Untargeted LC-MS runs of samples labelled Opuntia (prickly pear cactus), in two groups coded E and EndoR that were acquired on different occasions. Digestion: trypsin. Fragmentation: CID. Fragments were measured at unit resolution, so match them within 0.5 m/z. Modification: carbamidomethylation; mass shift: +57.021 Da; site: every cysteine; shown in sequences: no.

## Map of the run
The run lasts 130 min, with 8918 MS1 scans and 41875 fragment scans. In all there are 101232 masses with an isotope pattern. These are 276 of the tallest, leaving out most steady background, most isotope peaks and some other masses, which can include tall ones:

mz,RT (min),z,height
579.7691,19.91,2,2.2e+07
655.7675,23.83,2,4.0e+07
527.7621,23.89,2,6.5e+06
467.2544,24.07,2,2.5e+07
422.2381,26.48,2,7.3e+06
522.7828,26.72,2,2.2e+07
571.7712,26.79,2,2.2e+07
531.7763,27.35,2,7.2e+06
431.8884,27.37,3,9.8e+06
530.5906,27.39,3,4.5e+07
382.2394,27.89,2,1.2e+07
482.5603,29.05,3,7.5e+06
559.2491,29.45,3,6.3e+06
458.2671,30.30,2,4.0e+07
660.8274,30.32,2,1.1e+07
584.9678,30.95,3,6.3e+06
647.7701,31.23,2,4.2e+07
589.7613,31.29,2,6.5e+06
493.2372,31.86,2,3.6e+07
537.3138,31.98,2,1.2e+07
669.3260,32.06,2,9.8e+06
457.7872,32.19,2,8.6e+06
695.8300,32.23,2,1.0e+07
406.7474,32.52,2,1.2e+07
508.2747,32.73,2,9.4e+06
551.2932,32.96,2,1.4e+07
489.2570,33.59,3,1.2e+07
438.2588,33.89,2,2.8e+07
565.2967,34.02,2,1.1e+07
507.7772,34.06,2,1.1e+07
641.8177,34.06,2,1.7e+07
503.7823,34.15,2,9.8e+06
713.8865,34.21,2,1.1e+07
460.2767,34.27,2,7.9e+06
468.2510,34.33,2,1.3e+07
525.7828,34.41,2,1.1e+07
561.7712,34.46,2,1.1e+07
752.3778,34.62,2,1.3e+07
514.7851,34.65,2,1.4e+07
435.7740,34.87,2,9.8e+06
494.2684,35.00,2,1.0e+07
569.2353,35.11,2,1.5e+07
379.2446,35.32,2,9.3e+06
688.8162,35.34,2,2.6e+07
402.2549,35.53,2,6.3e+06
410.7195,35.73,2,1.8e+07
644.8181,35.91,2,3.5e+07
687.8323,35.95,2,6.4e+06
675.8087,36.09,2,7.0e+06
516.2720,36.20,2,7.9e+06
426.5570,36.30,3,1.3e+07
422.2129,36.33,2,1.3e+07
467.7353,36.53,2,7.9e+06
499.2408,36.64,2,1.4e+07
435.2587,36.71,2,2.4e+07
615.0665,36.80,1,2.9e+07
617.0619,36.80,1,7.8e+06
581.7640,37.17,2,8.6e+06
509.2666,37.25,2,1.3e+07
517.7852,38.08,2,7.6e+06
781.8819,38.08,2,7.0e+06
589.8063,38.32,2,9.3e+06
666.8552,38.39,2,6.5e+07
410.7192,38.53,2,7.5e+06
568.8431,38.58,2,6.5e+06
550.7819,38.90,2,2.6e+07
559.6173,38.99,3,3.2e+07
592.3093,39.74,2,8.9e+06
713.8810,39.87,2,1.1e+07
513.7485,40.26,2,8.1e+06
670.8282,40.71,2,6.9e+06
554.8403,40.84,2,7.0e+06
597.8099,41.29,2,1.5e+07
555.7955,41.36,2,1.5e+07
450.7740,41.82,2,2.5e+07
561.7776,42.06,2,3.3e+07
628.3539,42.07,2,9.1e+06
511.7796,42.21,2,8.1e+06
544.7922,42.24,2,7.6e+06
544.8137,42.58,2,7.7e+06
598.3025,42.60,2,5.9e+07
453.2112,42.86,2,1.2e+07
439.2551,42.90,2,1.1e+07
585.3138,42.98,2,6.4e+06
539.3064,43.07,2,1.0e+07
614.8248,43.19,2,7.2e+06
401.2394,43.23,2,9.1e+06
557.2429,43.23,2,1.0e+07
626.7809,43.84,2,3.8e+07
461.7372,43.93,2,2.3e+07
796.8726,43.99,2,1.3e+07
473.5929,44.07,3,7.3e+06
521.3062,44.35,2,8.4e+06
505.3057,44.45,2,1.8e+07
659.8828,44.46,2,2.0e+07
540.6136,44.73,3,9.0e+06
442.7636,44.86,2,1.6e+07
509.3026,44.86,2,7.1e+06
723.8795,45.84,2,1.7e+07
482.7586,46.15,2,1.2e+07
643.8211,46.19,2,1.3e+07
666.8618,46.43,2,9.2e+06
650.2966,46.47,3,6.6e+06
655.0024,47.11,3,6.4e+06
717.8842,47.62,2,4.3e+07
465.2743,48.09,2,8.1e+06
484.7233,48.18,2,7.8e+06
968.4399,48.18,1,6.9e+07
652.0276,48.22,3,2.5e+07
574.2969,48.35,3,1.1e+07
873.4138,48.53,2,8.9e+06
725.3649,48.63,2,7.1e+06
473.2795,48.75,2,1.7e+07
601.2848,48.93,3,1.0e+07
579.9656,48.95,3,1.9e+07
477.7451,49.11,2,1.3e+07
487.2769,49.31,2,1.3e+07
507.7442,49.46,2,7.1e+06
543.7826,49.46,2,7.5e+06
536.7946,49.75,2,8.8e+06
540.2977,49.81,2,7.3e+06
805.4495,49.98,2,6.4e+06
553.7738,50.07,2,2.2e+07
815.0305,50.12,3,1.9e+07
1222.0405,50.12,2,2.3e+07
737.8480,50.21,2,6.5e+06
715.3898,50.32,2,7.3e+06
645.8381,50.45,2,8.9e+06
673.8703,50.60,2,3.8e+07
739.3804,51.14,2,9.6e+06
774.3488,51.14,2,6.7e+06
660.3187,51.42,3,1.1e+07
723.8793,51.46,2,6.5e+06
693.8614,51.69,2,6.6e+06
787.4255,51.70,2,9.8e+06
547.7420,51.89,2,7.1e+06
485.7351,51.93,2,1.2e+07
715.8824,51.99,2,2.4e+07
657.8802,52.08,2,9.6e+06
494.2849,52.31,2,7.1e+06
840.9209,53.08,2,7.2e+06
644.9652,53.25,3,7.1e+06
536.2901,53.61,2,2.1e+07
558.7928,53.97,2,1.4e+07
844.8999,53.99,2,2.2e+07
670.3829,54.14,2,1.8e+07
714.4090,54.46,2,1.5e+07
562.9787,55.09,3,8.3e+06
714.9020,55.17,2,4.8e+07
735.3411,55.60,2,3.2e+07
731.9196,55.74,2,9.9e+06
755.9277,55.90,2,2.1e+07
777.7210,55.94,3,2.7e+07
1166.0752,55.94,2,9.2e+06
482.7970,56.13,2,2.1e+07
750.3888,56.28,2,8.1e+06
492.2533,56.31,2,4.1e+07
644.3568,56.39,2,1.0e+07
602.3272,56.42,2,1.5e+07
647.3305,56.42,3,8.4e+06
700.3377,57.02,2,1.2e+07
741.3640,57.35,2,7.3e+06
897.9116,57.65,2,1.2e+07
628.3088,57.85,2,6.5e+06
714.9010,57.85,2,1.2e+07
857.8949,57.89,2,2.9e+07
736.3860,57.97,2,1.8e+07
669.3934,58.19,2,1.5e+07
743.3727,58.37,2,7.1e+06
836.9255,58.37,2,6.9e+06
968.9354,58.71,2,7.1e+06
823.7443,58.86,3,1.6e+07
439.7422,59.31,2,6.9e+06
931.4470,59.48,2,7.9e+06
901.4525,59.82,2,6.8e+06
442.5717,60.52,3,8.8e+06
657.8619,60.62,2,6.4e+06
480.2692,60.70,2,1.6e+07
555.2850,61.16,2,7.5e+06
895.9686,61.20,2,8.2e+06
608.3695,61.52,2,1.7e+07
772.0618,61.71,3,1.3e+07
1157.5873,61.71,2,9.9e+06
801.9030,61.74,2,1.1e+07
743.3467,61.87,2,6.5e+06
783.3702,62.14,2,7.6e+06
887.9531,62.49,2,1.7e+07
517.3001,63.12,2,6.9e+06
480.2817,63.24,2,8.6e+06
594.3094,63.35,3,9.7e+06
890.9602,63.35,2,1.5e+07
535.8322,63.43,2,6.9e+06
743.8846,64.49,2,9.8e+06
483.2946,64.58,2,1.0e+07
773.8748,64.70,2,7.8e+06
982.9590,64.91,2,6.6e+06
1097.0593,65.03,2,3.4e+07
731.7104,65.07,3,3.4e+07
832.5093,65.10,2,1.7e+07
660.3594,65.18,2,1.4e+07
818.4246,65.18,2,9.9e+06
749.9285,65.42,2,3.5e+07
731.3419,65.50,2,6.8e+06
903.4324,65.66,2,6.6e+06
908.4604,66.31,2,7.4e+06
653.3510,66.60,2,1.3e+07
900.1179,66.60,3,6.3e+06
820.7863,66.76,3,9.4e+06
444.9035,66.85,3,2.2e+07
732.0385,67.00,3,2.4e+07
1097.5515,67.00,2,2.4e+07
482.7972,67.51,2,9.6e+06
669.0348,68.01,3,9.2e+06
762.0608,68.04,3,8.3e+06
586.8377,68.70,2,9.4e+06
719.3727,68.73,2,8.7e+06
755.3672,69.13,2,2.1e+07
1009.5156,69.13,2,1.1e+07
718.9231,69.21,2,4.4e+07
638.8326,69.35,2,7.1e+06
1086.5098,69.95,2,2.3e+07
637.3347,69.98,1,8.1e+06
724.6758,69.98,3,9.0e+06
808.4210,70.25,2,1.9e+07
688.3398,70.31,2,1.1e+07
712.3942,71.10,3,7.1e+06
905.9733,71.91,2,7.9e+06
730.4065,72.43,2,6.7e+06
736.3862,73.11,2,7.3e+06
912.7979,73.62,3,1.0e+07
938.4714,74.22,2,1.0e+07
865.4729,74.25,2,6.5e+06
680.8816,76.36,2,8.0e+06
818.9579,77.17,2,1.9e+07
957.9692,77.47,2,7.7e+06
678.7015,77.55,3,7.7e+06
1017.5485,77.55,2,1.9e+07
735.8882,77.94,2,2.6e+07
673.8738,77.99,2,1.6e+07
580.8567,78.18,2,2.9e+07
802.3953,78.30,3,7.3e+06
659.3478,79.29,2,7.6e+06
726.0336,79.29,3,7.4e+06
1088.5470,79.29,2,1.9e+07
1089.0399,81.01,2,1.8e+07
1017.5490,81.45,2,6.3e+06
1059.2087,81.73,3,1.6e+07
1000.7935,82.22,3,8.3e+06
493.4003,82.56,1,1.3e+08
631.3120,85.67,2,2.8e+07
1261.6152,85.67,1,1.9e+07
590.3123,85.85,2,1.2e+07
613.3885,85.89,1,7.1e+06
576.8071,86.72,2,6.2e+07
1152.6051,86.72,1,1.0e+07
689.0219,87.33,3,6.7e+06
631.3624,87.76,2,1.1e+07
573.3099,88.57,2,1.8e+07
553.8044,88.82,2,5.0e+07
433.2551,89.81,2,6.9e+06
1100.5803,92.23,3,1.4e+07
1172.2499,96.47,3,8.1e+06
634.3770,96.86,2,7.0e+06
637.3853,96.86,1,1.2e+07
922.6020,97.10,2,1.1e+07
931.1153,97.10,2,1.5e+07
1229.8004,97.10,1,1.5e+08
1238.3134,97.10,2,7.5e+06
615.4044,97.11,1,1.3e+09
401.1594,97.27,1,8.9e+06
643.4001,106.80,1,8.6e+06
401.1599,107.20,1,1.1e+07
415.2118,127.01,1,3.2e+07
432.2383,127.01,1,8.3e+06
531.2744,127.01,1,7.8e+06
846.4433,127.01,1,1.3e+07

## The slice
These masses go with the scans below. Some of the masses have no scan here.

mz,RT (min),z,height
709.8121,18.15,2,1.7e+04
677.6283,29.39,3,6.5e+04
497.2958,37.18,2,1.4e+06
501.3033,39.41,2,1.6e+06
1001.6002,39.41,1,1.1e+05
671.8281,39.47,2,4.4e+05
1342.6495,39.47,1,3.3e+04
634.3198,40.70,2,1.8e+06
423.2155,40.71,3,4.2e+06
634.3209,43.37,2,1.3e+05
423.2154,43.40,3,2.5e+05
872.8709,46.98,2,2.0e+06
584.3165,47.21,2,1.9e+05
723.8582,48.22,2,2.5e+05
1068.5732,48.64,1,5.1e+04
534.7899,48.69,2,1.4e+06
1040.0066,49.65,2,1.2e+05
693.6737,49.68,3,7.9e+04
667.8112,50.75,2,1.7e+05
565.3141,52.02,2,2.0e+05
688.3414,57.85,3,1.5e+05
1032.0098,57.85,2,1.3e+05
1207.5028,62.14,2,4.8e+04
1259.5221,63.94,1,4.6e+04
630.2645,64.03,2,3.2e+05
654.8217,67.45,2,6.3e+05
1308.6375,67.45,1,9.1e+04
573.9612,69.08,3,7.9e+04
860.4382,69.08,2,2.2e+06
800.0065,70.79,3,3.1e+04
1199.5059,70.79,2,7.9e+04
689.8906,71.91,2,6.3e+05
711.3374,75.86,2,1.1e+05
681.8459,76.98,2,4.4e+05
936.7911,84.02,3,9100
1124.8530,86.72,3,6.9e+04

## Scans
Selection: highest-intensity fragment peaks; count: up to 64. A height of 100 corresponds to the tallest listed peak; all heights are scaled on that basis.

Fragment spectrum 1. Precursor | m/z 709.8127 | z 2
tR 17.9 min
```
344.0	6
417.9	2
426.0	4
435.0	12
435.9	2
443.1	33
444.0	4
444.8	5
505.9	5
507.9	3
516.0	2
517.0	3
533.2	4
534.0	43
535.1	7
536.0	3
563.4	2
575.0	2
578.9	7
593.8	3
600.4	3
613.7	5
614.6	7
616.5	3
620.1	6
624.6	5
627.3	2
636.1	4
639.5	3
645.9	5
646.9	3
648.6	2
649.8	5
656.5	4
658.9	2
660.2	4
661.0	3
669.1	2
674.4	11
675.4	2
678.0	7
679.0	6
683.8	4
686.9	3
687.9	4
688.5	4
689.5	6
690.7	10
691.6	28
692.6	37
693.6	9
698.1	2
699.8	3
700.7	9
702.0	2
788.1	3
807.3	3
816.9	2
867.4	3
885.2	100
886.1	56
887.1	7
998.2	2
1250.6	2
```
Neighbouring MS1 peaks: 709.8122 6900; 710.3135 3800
Proposed peptide: CNCVPPGTSGNQK (0.90)
Marked peaks: 417.9 b3-NH3, 435.0 b3, 435.9 b3 13C, 443.1 y9++, 505.9 a4, 517.0 b4-NH3, 533.2 y5, 534.0 b4, 535.1 b4 13C, 700.7 precursor-H2O++, 788.1 y8, 867.4 y9-H2O, 885.2 y9

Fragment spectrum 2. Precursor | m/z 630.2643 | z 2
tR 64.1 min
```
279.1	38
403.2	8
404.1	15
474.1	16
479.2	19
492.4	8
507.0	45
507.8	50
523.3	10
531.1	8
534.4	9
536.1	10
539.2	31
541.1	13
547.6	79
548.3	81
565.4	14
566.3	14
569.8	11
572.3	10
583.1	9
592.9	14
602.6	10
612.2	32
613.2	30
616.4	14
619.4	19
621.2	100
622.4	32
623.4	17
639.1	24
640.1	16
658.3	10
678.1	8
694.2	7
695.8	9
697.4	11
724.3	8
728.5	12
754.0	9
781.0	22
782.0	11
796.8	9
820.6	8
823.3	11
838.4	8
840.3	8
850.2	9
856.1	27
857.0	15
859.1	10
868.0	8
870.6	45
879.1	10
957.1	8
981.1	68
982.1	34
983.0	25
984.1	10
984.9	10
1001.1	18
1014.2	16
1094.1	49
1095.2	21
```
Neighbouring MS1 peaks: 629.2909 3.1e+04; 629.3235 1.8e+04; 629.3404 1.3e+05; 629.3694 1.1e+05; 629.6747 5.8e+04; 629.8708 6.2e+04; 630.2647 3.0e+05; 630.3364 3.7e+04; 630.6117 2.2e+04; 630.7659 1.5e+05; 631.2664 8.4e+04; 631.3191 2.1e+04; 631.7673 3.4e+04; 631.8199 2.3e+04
Proposed peptide: GSMQGCCSILF (0.99)
Marked peaks: 279.1 y2, 404.1 b4, 479.2 y4, 621.2 precursor-H2O++, 639.1 y5, 781.0 b7, 782.0 b7 13C, 850.2 b8-H2O, 856.1 y7, 857.0 y7 13C, 868.0 b8, 981.1 b9, 982.1 b9 13C, 1094.1 b10, 1095.2 b10 13C

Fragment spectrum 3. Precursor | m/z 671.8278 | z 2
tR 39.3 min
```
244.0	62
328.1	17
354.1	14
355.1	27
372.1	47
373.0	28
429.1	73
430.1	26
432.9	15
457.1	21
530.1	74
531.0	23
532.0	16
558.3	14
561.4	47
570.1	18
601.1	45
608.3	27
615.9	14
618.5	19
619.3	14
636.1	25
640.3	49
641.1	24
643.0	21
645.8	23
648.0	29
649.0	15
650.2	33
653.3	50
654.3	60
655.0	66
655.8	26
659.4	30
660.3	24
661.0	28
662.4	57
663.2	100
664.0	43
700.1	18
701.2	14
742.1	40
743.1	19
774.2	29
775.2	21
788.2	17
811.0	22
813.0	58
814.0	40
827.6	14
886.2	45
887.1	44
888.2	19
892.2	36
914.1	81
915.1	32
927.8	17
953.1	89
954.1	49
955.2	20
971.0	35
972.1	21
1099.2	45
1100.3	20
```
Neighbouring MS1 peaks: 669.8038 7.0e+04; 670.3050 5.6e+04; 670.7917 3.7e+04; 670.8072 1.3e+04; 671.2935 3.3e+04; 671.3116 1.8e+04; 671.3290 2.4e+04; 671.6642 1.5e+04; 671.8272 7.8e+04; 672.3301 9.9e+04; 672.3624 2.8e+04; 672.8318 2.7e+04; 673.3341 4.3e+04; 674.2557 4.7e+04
Proposed peptide: [Acetyl]-ADVEADVTAGQPK (0.98)
Marked peaks: 244.0 y2, 328.1 b3, 354.1 y3-H2O, 372.1 y3, 429.1 y4, 430.1 y4 13C, 457.1 b4, 601.1 y6, 643.0 b6, 662.4 precursor-H2O++, 700.1 y7, 742.1 b7, 743.1 b7 13C, 886.2 y9, 914.1 b9, 915.1 b9 13C, 1099.2 b11, 1100.3 b11 13C

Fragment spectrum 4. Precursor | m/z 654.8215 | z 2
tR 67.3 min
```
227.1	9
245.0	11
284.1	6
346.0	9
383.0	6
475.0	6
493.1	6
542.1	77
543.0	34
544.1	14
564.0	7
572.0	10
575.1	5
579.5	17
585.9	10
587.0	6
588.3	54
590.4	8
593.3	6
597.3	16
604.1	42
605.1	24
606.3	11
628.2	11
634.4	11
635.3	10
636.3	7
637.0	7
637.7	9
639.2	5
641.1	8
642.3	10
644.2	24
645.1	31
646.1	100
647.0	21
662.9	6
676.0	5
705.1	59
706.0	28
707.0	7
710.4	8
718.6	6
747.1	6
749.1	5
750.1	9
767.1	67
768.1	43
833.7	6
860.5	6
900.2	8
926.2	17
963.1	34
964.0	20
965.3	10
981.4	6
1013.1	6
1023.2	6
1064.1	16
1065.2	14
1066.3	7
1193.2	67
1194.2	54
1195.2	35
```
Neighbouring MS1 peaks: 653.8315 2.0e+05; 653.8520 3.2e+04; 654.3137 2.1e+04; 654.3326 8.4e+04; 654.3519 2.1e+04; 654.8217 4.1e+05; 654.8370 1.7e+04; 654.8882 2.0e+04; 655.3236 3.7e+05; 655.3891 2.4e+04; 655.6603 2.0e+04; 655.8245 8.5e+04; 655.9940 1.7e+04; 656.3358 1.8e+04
Proposed peptide: EVVFEYPVTEP (0.99)
Marked peaks: 245.0 y2, 346.0 y3, 475.0 b4, 542.1 y5, 543.0 y5 13C, 585.9 b5-H2O, 604.1 b5, 705.1 y6, 706.0 y6 13C, 749.1 b6-H2O, 767.1 b6, 768.1 b6 13C, 963.1 b8, 964.0 b8 13C, 981.4 y8, 1064.1 b9, 1193.2 b10, 1194.2 b10 13C

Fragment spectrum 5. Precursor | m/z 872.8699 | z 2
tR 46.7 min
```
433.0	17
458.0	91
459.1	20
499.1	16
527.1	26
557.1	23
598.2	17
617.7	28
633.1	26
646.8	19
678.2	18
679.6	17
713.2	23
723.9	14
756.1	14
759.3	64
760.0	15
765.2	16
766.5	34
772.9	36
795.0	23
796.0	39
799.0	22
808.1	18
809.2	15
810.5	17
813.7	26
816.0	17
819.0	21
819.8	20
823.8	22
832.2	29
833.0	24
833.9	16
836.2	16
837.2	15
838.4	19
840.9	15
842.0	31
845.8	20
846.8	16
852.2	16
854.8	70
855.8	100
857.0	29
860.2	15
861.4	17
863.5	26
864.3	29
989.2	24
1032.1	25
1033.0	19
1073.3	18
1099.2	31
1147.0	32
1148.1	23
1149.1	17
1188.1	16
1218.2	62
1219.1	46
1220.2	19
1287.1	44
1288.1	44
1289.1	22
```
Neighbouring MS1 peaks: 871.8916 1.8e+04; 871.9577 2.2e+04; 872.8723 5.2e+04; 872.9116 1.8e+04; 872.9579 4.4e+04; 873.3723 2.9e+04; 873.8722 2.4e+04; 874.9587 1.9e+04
Proposed peptide: no peptide assigned

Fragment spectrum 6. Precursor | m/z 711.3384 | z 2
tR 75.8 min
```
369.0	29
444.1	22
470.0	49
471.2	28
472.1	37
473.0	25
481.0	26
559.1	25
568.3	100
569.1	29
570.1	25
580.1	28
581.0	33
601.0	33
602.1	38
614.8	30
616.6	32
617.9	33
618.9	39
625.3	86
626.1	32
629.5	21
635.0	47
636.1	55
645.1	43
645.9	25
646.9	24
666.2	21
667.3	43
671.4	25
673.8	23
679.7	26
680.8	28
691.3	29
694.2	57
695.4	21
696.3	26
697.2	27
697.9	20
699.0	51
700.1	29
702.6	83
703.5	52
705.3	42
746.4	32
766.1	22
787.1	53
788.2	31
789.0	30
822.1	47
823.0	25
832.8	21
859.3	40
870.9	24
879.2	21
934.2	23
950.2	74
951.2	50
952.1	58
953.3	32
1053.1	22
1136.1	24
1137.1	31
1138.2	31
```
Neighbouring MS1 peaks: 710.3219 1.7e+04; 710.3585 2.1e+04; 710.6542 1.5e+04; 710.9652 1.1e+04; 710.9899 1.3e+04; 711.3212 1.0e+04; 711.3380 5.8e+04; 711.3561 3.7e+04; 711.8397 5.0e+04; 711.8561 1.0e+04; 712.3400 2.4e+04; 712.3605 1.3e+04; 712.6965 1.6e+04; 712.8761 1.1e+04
Proposed peptide: TALWYWMTNVH (0.99)
Marked peaks: 369.0 y3, 444.1 a4, 470.0 y4, 472.1 b4, 601.0 y5, 625.3 y9++, 635.0 b5, 787.1 y6, 788.2 y6 13C, 934.2 b7-H2O, 950.2 y7, 951.2 y7 13C, 952.1 b7, 1053.1 b8, 1136.1 y8

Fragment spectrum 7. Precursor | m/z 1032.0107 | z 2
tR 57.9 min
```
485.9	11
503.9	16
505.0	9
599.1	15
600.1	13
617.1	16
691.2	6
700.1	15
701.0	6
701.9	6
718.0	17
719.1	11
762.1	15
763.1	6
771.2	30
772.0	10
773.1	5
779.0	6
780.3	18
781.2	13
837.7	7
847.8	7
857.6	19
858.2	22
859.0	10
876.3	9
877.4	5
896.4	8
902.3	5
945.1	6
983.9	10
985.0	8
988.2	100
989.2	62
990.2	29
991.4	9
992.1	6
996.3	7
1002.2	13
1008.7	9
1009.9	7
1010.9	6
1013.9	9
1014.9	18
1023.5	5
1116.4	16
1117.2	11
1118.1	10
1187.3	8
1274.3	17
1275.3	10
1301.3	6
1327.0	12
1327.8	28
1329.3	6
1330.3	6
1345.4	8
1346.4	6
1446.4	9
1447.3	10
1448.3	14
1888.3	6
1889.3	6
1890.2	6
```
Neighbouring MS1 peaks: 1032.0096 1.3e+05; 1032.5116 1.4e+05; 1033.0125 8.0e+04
Proposed peptide: [Acetyl]-MNTDITASAKPEYPVIDR (0.99)
Marked peaks: 485.9 b4-H2O, 503.9 b4, 599.1 y5, 617.1 b5, 700.1 b6-H2O, 718.0 b6, 762.1 y6, 763.1 y6 13C, 771.2 b7-H2O or y14-H2O++, 780.3 y14++, 837.7 y15++, 858.2 b8-H2O, 876.3 b8, 877.4 b8 13C, 988.2 y8, 989.2 y8 13C, 1116.4 y9, 1117.2 y9 13C, 1187.3 y10, 1301.3 b12, 1345.4 y12, 1346.4 y12 13C, 1446.4 b13-H2O or y13, 1447.3 b13-NH3

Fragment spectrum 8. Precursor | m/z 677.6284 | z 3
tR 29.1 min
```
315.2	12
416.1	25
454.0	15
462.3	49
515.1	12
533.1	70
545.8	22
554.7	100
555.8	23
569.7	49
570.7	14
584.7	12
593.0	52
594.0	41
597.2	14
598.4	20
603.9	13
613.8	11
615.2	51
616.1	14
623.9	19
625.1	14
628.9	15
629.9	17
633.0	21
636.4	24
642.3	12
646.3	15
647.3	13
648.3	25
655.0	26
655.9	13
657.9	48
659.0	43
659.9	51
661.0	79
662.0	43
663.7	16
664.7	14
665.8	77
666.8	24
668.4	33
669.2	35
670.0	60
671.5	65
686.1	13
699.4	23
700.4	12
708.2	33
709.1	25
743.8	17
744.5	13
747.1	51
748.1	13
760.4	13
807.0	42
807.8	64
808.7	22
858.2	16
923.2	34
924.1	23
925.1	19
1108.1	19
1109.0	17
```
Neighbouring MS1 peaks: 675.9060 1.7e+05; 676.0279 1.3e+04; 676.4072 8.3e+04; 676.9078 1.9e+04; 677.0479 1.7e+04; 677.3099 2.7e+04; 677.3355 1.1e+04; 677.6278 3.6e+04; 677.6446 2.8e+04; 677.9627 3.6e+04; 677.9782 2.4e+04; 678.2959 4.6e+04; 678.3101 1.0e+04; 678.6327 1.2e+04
Proposed peptide: TRFPSGNYPSSEDSESDR (0.90)
Marked peaks: 554.7 y10++, 593.0 y5, 636.4 y11++, 646.3 b6, 671.5 precursor-H2O+++, 708.2 y6, 923.2 b8, 1108.1 y10, 1109.0 y10 13C

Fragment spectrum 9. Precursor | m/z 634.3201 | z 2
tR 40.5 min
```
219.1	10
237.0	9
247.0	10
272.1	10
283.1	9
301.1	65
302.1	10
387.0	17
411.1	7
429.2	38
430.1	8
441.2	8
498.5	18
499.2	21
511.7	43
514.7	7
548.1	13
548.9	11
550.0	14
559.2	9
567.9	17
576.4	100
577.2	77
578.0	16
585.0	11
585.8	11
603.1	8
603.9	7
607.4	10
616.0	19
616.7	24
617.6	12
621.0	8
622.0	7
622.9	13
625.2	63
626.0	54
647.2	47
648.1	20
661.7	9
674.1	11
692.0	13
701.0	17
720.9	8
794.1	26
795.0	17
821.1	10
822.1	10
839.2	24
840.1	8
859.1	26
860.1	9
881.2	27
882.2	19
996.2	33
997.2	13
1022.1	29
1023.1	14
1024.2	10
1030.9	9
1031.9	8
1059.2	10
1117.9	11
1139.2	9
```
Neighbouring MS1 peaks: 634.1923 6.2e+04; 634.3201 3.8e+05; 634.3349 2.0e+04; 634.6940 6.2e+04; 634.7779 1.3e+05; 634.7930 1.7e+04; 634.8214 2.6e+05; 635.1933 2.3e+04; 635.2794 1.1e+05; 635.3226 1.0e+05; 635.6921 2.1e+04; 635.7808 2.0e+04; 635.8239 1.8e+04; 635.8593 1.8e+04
Proposed peptide: DGVDSFAFKPGK (0.99)
Marked peaks: 272.1 b3, 283.1 y3-H2O, 301.1 y3, 387.0 b4, 411.1 y4-H2O, 429.2 y4, 430.1 y4 13C, 441.2 y8++, 498.5 y9++, 559.2 y5-NH3, 576.4 y5, 603.1 b6-H2O, 621.0 b6, 625.2 precursor-H2O++, 647.2 y6, 648.1 y6 13C, 674.1 b7-H2O, 692.0 b7, 794.1 y7, 821.1 b8-H2O, 839.2 b8, 840.1 b8 13C, 881.2 y8, 882.2 y8 13C, 996.2 y9, 997.2 y9 13C

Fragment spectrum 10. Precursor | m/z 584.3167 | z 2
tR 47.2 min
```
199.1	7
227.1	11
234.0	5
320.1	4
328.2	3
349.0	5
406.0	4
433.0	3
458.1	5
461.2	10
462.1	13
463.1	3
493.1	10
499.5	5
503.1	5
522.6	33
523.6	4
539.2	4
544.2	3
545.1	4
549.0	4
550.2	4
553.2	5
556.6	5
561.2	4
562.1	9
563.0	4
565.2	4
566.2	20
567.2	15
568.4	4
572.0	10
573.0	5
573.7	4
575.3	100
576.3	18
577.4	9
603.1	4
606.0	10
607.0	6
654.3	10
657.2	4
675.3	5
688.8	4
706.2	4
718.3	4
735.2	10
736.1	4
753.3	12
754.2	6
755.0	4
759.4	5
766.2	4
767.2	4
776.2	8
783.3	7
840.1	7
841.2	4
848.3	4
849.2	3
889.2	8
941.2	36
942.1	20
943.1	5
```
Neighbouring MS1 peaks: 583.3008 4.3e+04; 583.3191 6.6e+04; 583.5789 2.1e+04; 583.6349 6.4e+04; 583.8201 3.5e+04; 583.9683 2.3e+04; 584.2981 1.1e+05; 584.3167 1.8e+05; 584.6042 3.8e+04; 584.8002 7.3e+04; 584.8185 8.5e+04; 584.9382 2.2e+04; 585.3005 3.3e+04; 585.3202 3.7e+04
Proposed peptide: ILTSFISDGSK (0.99)
Marked peaks: 199.1 a2, 227.1 b2, 234.0 y2, 328.2 b3, 406.0 y4, 462.1 y9-H2O++, 493.1 y5, 544.2 b5-H2O, 562.1 b5, 563.0 b5 13C, 575.3 precursor-H2O++, 606.0 y6, 657.2 b6-H2O, 675.3 b6, 735.2 y7-H2O, 753.3 y7, 754.2 y7 13C, 840.1 y8, 841.2 y8 13C, 941.2 y9, 942.1 y9 13C

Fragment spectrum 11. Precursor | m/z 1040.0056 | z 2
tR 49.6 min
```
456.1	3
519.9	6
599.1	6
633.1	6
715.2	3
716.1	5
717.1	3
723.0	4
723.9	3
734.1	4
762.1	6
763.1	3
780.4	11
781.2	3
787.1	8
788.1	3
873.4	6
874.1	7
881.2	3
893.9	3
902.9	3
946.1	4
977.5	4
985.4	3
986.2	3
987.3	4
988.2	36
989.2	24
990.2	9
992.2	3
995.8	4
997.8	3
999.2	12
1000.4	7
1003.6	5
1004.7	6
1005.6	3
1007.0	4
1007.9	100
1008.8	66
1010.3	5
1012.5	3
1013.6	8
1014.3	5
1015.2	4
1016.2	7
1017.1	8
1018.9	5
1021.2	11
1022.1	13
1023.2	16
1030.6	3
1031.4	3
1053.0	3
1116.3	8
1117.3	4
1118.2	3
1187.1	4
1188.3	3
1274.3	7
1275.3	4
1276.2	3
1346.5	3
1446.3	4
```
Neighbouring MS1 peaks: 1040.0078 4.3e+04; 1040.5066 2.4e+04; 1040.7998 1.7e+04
Compared with scan 7, the neutral mass is about 15.99 Da heavier. The peaks in common include scan 7's y5, y6, y8, y9 and y14++. Shifted by that mass: scan 7's b4 to 519.9, b5 to 633.1, b6 to 734.1.
Proposed peptide: [Acetyl]-M[Oxidation]NTDITASAKPEYPVIDR (0.99)
Marked peaks: 519.9 b4, 599.1 y5, 633.1 b5, 716.1 b6-H2O, 734.1 b6, 762.1 y6, 763.1 y6 13C, 780.4 y14++, 787.1 b7-H2O, 946.1 b9-NH3, 988.2 y8, 989.2 y8 13C, 1116.3 y9, 1117.3 y9 13C

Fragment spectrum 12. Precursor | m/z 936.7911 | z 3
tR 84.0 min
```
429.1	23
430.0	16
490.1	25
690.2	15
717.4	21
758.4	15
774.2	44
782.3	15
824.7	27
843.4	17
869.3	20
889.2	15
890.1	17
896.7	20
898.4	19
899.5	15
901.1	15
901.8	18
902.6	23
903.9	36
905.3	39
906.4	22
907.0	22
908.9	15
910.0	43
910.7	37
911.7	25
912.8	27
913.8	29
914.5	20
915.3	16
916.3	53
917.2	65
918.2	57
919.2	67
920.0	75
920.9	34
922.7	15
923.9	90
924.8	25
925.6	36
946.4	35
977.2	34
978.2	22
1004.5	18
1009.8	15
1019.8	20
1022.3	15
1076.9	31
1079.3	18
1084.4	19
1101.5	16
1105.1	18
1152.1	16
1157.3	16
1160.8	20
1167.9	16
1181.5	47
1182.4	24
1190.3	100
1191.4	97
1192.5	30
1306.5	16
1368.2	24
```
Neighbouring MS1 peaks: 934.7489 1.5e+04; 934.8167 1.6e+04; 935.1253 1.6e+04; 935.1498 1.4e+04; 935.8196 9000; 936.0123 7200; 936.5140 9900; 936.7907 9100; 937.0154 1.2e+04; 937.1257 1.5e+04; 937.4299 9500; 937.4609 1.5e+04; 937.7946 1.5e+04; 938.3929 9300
Proposed peptide: DVDVPEDFPFTLQDNVGETTVTLTR (0.99)
Marked peaks: 429.1 b4, 490.1 y4, 690.2 y6, 717.4 y13++, 824.7 y15++, 916.3 b16++, 917.2 b8, 920.0 y8, 920.9 y8 13C, 946.4 y17++, 977.2 y9, 978.2 y9 13C, 1009.8 b18++, 1019.8 y18++, 1101.5 b20-H2O++, 1190.3 y11 or y21++

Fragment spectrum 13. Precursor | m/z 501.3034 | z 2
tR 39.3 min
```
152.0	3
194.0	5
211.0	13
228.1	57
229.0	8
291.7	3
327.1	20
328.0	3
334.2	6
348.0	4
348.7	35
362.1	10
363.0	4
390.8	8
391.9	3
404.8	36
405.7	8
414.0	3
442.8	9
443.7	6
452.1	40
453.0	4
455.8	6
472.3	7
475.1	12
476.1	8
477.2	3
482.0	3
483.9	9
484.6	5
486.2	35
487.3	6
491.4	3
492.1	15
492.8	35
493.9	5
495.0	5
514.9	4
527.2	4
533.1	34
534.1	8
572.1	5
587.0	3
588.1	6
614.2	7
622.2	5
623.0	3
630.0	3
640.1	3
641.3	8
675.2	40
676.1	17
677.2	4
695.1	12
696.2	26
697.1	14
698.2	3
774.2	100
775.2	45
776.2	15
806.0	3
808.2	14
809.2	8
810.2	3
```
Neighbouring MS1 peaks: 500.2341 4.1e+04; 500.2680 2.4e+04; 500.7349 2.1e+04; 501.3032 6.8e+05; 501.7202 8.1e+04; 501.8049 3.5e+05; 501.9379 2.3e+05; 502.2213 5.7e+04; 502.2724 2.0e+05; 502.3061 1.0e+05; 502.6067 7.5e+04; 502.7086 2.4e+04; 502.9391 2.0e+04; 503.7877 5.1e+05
Proposed peptide: VQVSLLGSAK (0.99)
Marked peaks: 211.0 b2-NH3, 228.1 b2, 327.1 b3, 362.1 y4, 414.0 b4, 442.8 y9-H2O++, 452.1 y9++, 475.1 y5, 492.1 precursor-H2O++, 527.2 b5, 588.1 y6, 622.2 b6-H2O, 640.1 b6, 675.2 y7, 676.1 y7 13C, 774.2 y8, 775.2 y8 13C

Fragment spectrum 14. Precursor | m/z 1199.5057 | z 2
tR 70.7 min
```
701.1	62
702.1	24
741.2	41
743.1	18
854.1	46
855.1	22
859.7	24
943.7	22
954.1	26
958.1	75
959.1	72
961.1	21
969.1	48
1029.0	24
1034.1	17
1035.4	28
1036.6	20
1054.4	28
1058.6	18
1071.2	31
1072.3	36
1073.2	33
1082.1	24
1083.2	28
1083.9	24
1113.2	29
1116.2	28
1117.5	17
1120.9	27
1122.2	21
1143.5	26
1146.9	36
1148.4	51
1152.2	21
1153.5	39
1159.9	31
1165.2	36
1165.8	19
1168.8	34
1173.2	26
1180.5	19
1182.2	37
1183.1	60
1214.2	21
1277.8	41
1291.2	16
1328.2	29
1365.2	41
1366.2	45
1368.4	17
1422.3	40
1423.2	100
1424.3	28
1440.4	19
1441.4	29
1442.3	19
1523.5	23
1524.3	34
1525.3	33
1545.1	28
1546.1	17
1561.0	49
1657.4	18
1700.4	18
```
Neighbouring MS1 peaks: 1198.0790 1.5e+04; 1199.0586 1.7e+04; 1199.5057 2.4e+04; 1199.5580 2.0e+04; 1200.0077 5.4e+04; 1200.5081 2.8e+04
Proposed peptide: WADEDEETGPADLDLGGMDFSK (0.90)
Marked peaks: 741.2 y7, 854.1 y8, 855.1 y8 13C, 958.1 b8-H2O, 969.1 y9, 1071.2 y20++, 1082.1 y10, 1365.2 y13, 1422.3 y14, 1523.5 y15, 1657.4 b15

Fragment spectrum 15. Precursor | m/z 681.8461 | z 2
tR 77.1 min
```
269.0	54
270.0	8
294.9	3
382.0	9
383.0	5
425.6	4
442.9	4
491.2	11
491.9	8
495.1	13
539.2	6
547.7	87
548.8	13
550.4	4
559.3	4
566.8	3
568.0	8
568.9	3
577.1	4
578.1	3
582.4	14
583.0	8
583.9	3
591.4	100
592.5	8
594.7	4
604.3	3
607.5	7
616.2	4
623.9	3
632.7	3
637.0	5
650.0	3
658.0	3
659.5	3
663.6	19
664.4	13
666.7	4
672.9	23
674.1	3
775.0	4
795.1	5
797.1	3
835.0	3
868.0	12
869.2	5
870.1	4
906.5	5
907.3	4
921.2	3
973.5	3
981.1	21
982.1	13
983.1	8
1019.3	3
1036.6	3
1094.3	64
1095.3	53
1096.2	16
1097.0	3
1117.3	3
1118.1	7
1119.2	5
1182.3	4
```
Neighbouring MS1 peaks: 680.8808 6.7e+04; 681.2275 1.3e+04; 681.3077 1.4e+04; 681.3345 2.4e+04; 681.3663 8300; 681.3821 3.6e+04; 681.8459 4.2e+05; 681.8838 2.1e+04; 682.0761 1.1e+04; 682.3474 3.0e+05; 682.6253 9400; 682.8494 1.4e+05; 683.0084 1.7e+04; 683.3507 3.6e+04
Proposed peptide: unidentified

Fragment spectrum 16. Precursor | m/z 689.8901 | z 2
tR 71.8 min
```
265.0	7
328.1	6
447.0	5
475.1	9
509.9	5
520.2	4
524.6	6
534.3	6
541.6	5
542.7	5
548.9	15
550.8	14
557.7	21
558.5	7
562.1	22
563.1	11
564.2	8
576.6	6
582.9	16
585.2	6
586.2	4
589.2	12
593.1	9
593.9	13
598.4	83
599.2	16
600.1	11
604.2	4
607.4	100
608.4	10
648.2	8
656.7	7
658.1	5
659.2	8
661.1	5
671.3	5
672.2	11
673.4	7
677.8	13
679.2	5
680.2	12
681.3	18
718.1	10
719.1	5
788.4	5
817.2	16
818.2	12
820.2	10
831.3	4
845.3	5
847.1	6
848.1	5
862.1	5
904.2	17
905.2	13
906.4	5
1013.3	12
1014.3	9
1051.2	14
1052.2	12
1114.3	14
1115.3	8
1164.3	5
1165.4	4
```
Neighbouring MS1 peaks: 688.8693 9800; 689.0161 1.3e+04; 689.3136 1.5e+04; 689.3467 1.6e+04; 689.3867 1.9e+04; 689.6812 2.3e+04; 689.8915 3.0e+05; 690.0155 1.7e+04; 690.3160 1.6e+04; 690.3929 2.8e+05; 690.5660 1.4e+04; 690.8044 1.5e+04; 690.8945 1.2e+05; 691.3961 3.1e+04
Proposed peptide: TLLFGERPVTVF (0.99)
Marked peaks: 265.0 y2, 328.1 b3, 475.1 b4, 557.7 b10++, 562.1 y5, 563.1 y5 13C, 582.9 y10++, 607.4 b11++, 661.1 b6, 718.1 y6, 719.1 y6 13C, 817.2 b7, 904.2 y8, 1013.3 b9, 1014.3 b9 13C, 1051.2 y9, 1114.3 b10, 1115.3 b10 13C, 1164.3 y10, 1165.4 y10 13C

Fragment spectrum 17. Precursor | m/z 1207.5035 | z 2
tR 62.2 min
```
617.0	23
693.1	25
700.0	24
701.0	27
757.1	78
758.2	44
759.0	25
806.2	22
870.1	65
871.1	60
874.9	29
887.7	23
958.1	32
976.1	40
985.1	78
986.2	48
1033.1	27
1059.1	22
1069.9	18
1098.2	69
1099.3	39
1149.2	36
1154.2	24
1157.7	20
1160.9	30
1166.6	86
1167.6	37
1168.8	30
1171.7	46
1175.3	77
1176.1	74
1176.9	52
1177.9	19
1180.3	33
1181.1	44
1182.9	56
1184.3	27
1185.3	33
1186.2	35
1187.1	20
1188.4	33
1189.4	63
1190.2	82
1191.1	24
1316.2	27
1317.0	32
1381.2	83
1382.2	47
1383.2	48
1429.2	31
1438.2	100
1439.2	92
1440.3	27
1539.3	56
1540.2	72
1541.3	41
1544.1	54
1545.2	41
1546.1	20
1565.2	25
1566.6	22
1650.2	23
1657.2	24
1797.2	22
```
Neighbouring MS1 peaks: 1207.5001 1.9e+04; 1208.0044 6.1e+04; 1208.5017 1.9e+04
Against scan 14, this peptide measures about 16.00 Da heavier. The peaks in common include scan 14's b15. Moved by the same mass: that scan's y7 to 757.1, y8 to 870.1, y9 to 985.1, y10 to 1098.2, y13 to 1381.2.
Proposed peptide: WADEDEETGPADLDLGGM[Oxidation]DFSK (0.90)
Marked peaks: 617.0 b5, 700.0 y6, 757.1 y7, 758.2 y7 13C, 870.1 y8, 874.9 b7, 976.1 b8, 985.1 y9, 986.2 y9 13C, 1033.1 b9, 1098.2 y10, 1099.3 y10 13C, 1316.2 b12, 1381.2 y13, 1382.2 y13 13C, 1429.2 b13, 1438.2 y14, 1439.2 y14 13C, 1539.3 y15, 1544.1 b14, 1545.2 b14 13C, 1657.2 b15

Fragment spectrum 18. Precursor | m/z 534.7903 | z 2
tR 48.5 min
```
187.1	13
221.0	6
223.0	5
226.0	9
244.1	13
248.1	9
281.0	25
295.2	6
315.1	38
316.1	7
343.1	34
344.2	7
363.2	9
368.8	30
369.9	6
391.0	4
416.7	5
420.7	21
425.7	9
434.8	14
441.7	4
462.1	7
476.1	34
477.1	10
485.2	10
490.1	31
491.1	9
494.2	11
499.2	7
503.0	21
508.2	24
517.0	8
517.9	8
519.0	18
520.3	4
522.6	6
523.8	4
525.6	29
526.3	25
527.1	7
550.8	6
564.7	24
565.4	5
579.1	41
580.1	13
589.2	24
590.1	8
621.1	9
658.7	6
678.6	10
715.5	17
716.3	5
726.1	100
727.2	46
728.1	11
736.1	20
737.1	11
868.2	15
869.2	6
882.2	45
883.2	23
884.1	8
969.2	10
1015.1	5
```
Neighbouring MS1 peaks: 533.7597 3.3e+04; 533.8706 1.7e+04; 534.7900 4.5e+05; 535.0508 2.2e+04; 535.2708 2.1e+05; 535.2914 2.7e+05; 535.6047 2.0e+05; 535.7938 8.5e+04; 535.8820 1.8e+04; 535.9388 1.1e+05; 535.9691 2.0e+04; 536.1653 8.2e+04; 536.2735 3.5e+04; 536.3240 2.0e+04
Proposed peptide: VSGVFPTFSK (0.99)
Marked peaks: 187.1 b2, 226.0 b3-H2O, 244.1 b3, 315.1 a4, 343.1 b4, 363.2 y3-H2O, 441.7 y8++, 462.1 a5, 485.2 y9++, 490.1 b5, 491.1 b5 13C, 525.6 precursor-H2O++, 579.1 y5, 580.1 y5 13C, 726.1 y6, 727.2 y6 13C, 882.2 y8, 883.2 y8 13C, 969.2 y9

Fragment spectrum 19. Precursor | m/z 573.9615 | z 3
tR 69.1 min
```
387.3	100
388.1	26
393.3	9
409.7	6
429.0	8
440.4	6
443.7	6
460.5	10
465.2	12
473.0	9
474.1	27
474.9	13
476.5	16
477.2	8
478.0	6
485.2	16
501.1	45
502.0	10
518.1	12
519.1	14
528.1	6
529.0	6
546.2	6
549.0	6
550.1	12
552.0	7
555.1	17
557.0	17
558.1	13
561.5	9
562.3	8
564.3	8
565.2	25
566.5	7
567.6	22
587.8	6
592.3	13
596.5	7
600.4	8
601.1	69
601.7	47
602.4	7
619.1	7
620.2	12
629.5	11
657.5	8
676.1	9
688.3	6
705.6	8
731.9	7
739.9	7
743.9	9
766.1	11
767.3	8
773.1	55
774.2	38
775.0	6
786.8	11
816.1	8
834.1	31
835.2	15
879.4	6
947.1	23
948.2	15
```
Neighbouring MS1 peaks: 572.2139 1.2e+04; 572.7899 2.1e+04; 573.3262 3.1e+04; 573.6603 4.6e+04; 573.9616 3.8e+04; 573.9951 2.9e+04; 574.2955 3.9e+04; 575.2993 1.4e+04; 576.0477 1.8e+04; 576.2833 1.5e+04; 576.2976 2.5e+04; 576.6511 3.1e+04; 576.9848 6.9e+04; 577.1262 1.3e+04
Proposed peptide: EYLIAEDLPDVDISK (0.99)
Marked peaks: 387.3 y7++, 443.7 y8++, 465.2 b8-H2O++, 474.1 b8++, 501.1 y9++, 519.1 b4, 601.1 y11++, 629.5 b11++, 657.5 y12++, 676.1 y6, 743.9 b13++, 773.1 y7, 834.1 b7, 835.2 b7 13C, 947.1 b8, 948.2 b8 13C

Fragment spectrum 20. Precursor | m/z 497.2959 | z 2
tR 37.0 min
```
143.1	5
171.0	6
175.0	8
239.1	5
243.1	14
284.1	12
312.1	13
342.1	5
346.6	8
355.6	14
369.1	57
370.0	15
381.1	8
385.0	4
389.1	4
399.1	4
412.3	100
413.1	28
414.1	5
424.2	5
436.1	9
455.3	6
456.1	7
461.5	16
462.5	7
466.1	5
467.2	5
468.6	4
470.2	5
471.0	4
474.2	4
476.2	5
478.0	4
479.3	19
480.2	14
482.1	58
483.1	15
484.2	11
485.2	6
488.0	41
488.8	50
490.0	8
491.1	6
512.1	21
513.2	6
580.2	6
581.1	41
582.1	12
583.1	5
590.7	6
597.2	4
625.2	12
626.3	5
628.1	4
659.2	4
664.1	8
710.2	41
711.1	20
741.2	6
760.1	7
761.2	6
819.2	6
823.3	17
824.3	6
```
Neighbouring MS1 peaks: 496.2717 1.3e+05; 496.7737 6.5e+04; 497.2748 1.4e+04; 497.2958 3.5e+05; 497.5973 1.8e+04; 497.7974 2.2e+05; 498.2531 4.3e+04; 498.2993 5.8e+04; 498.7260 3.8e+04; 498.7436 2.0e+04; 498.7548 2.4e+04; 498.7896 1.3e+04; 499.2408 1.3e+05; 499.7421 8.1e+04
Proposed peptide: GIIEVIGHR (0.99)
Marked peaks: 171.0 b2, 175.0 y1, 284.1 b3, 312.1 y2, 346.6 y6-H2O++, 355.6 y6++, 369.1 y3, 370.0 y3 13C, 412.3 y7++, 413.1 b4, 414.1 b4 13C, 468.6 y8++, 482.1 y4, 483.1 y4 13C, 488.0 precursor-H2O++, 512.1 b5, 513.2 b5 13C, 581.1 y5, 582.1 y5 13C, 597.2 a6, 625.2 b6, 626.3 b6 13C, 710.2 y6, 711.1 y6 13C, 819.2 b8, 823.3 y7, 824.3 y7 13C

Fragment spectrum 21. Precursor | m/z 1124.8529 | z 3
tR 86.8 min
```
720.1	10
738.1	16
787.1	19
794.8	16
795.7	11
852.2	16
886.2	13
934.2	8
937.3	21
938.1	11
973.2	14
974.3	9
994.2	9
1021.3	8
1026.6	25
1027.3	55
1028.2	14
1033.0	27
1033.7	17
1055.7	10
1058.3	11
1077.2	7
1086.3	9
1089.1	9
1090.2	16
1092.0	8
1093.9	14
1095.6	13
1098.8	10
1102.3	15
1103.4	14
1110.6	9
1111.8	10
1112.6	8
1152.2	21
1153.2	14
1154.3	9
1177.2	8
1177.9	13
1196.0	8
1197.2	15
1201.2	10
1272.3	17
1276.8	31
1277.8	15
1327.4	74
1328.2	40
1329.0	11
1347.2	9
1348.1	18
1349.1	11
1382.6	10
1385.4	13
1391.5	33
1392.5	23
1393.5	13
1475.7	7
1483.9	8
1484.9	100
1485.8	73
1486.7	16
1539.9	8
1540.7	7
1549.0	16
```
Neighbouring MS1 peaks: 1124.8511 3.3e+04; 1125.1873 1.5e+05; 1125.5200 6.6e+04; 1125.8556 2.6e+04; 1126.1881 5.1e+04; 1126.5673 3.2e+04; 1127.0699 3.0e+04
Proposed peptide: YLQWETCFEELGLDLKPVTDCYTSGYGK (0.90)
Marked peaks: 794.8 y14++, 994.2 y18++, 1111.8 b18++, 1276.8 y22++, 1327.4 y23++, 1391.5 y24++, 1484.9 y25++, 1549.0 y26++

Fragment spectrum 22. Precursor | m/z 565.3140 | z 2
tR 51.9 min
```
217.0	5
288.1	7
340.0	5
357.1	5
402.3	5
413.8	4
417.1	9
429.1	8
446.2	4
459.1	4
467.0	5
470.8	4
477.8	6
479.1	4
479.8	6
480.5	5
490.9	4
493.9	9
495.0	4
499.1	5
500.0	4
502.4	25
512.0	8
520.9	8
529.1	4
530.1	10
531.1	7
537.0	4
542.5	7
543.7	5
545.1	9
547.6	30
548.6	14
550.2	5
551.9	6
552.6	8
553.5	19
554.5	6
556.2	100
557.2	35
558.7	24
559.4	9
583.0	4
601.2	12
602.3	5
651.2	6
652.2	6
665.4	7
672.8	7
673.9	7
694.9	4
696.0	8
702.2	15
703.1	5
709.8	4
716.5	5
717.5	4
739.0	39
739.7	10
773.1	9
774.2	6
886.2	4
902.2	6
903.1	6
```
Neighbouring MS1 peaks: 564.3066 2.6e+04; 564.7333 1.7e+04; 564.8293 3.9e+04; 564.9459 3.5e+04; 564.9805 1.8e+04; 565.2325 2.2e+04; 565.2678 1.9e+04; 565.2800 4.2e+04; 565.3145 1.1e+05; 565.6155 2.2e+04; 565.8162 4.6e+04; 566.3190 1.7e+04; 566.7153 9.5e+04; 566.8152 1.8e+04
Proposed peptide: QDLATALEIR (0.98)
Marked peaks: 288.1 y2, 340.0 b3-NH3, 357.1 b3, 417.1 y3, 529.1 b5, 530.1 y4, 556.2 precursor-H2O++, 601.2 y5, 602.3 y5 13C, 696.0 b7-NH3, 702.2 y6, 703.1 y6 13C, 773.1 y7

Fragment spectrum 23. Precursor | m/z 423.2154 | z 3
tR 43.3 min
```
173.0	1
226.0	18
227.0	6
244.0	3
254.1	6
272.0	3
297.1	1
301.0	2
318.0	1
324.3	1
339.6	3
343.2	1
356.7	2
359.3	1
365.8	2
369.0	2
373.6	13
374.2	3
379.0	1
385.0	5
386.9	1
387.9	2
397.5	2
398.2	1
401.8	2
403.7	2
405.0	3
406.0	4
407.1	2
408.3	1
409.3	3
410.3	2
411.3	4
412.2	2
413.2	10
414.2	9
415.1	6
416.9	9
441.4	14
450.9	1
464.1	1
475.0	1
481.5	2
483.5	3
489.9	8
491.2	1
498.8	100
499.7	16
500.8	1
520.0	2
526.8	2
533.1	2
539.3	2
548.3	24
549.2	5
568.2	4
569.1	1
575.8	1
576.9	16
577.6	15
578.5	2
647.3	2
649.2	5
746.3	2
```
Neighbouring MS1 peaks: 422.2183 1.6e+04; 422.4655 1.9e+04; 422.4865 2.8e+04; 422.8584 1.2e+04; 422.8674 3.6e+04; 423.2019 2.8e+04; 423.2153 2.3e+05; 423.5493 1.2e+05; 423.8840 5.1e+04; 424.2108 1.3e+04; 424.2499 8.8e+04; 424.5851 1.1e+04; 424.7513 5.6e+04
Same neutral mass as scan 9, in a different charge state, but 3 min later. Shared peaks include that scan's b3, y8++ and y9++.
Proposed peptide: DGVDSFAFKPGK (0.99)
Marked peaks: 254.1 b3-H2O, 272.0 b3, 441.4 y8++, 489.9 y9-H2O++, 498.8 y9++, 548.3 y10++, 576.9 y11++

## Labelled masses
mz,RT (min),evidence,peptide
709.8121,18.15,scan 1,CNCVPPGTSGNQK
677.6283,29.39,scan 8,TRFPSGNYPSSEDSESDR
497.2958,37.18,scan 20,GIIEVIGHR
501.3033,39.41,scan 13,VQVSLLGSAK
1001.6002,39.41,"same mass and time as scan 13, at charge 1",VQVSLLGSAK
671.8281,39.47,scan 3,[Acetyl]-ADVEADVTAGQPK
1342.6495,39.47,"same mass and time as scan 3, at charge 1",[Acetyl]-ADVEADVTAGQPK
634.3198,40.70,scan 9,DGVDSFAFKPGK
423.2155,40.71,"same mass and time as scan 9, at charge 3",DGVDSFAFKPGK
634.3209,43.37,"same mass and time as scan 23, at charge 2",DGVDSFAFKPGK
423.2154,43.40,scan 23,DGVDSFAFKPGK
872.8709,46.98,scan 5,unlabelled
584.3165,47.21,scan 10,ILTSFISDGSK
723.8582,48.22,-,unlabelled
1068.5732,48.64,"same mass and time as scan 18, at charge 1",VSGVFPTFSK
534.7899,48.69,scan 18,VSGVFPTFSK
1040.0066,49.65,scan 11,[Acetyl]-M[Oxidation]NTDITASAKPEYPVIDR
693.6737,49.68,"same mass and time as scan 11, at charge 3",[Acetyl]-M[Oxidation]NTDITASAKPEYPVIDR
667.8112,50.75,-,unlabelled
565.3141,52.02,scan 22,QDLATALEIR
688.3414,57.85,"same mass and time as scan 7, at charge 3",[Acetyl]-MNTDITASAKPEYPVIDR
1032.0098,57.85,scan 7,[Acetyl]-MNTDITASAKPEYPVIDR
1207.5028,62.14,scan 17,WADEDEETGPADLDLGGM[Oxidation]DFSK
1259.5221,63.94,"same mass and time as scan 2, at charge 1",GSMQGCCSILF
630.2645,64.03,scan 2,GSMQGCCSILF
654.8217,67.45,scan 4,EVVFEYPVTEP
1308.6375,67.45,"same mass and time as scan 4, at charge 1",EVVFEYPVTEP
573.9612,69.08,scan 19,EYLIAEDLPDVDISK
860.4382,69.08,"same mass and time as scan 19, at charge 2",EYLIAEDLPDVDISK
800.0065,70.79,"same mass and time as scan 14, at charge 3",WADEDEETGPADLDLGGMDFSK
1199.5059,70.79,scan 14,WADEDEETGPADLDLGGMDFSK
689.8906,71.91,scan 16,TLLFGERPVTVF
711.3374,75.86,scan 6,TALWYWMTNVH
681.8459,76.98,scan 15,unlabelled
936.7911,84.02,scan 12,DVDVPEDFPFTLQDNVGETTVTLTR
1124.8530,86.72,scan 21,YLQWETCFEELGLDLKPVTDCYTSGYGK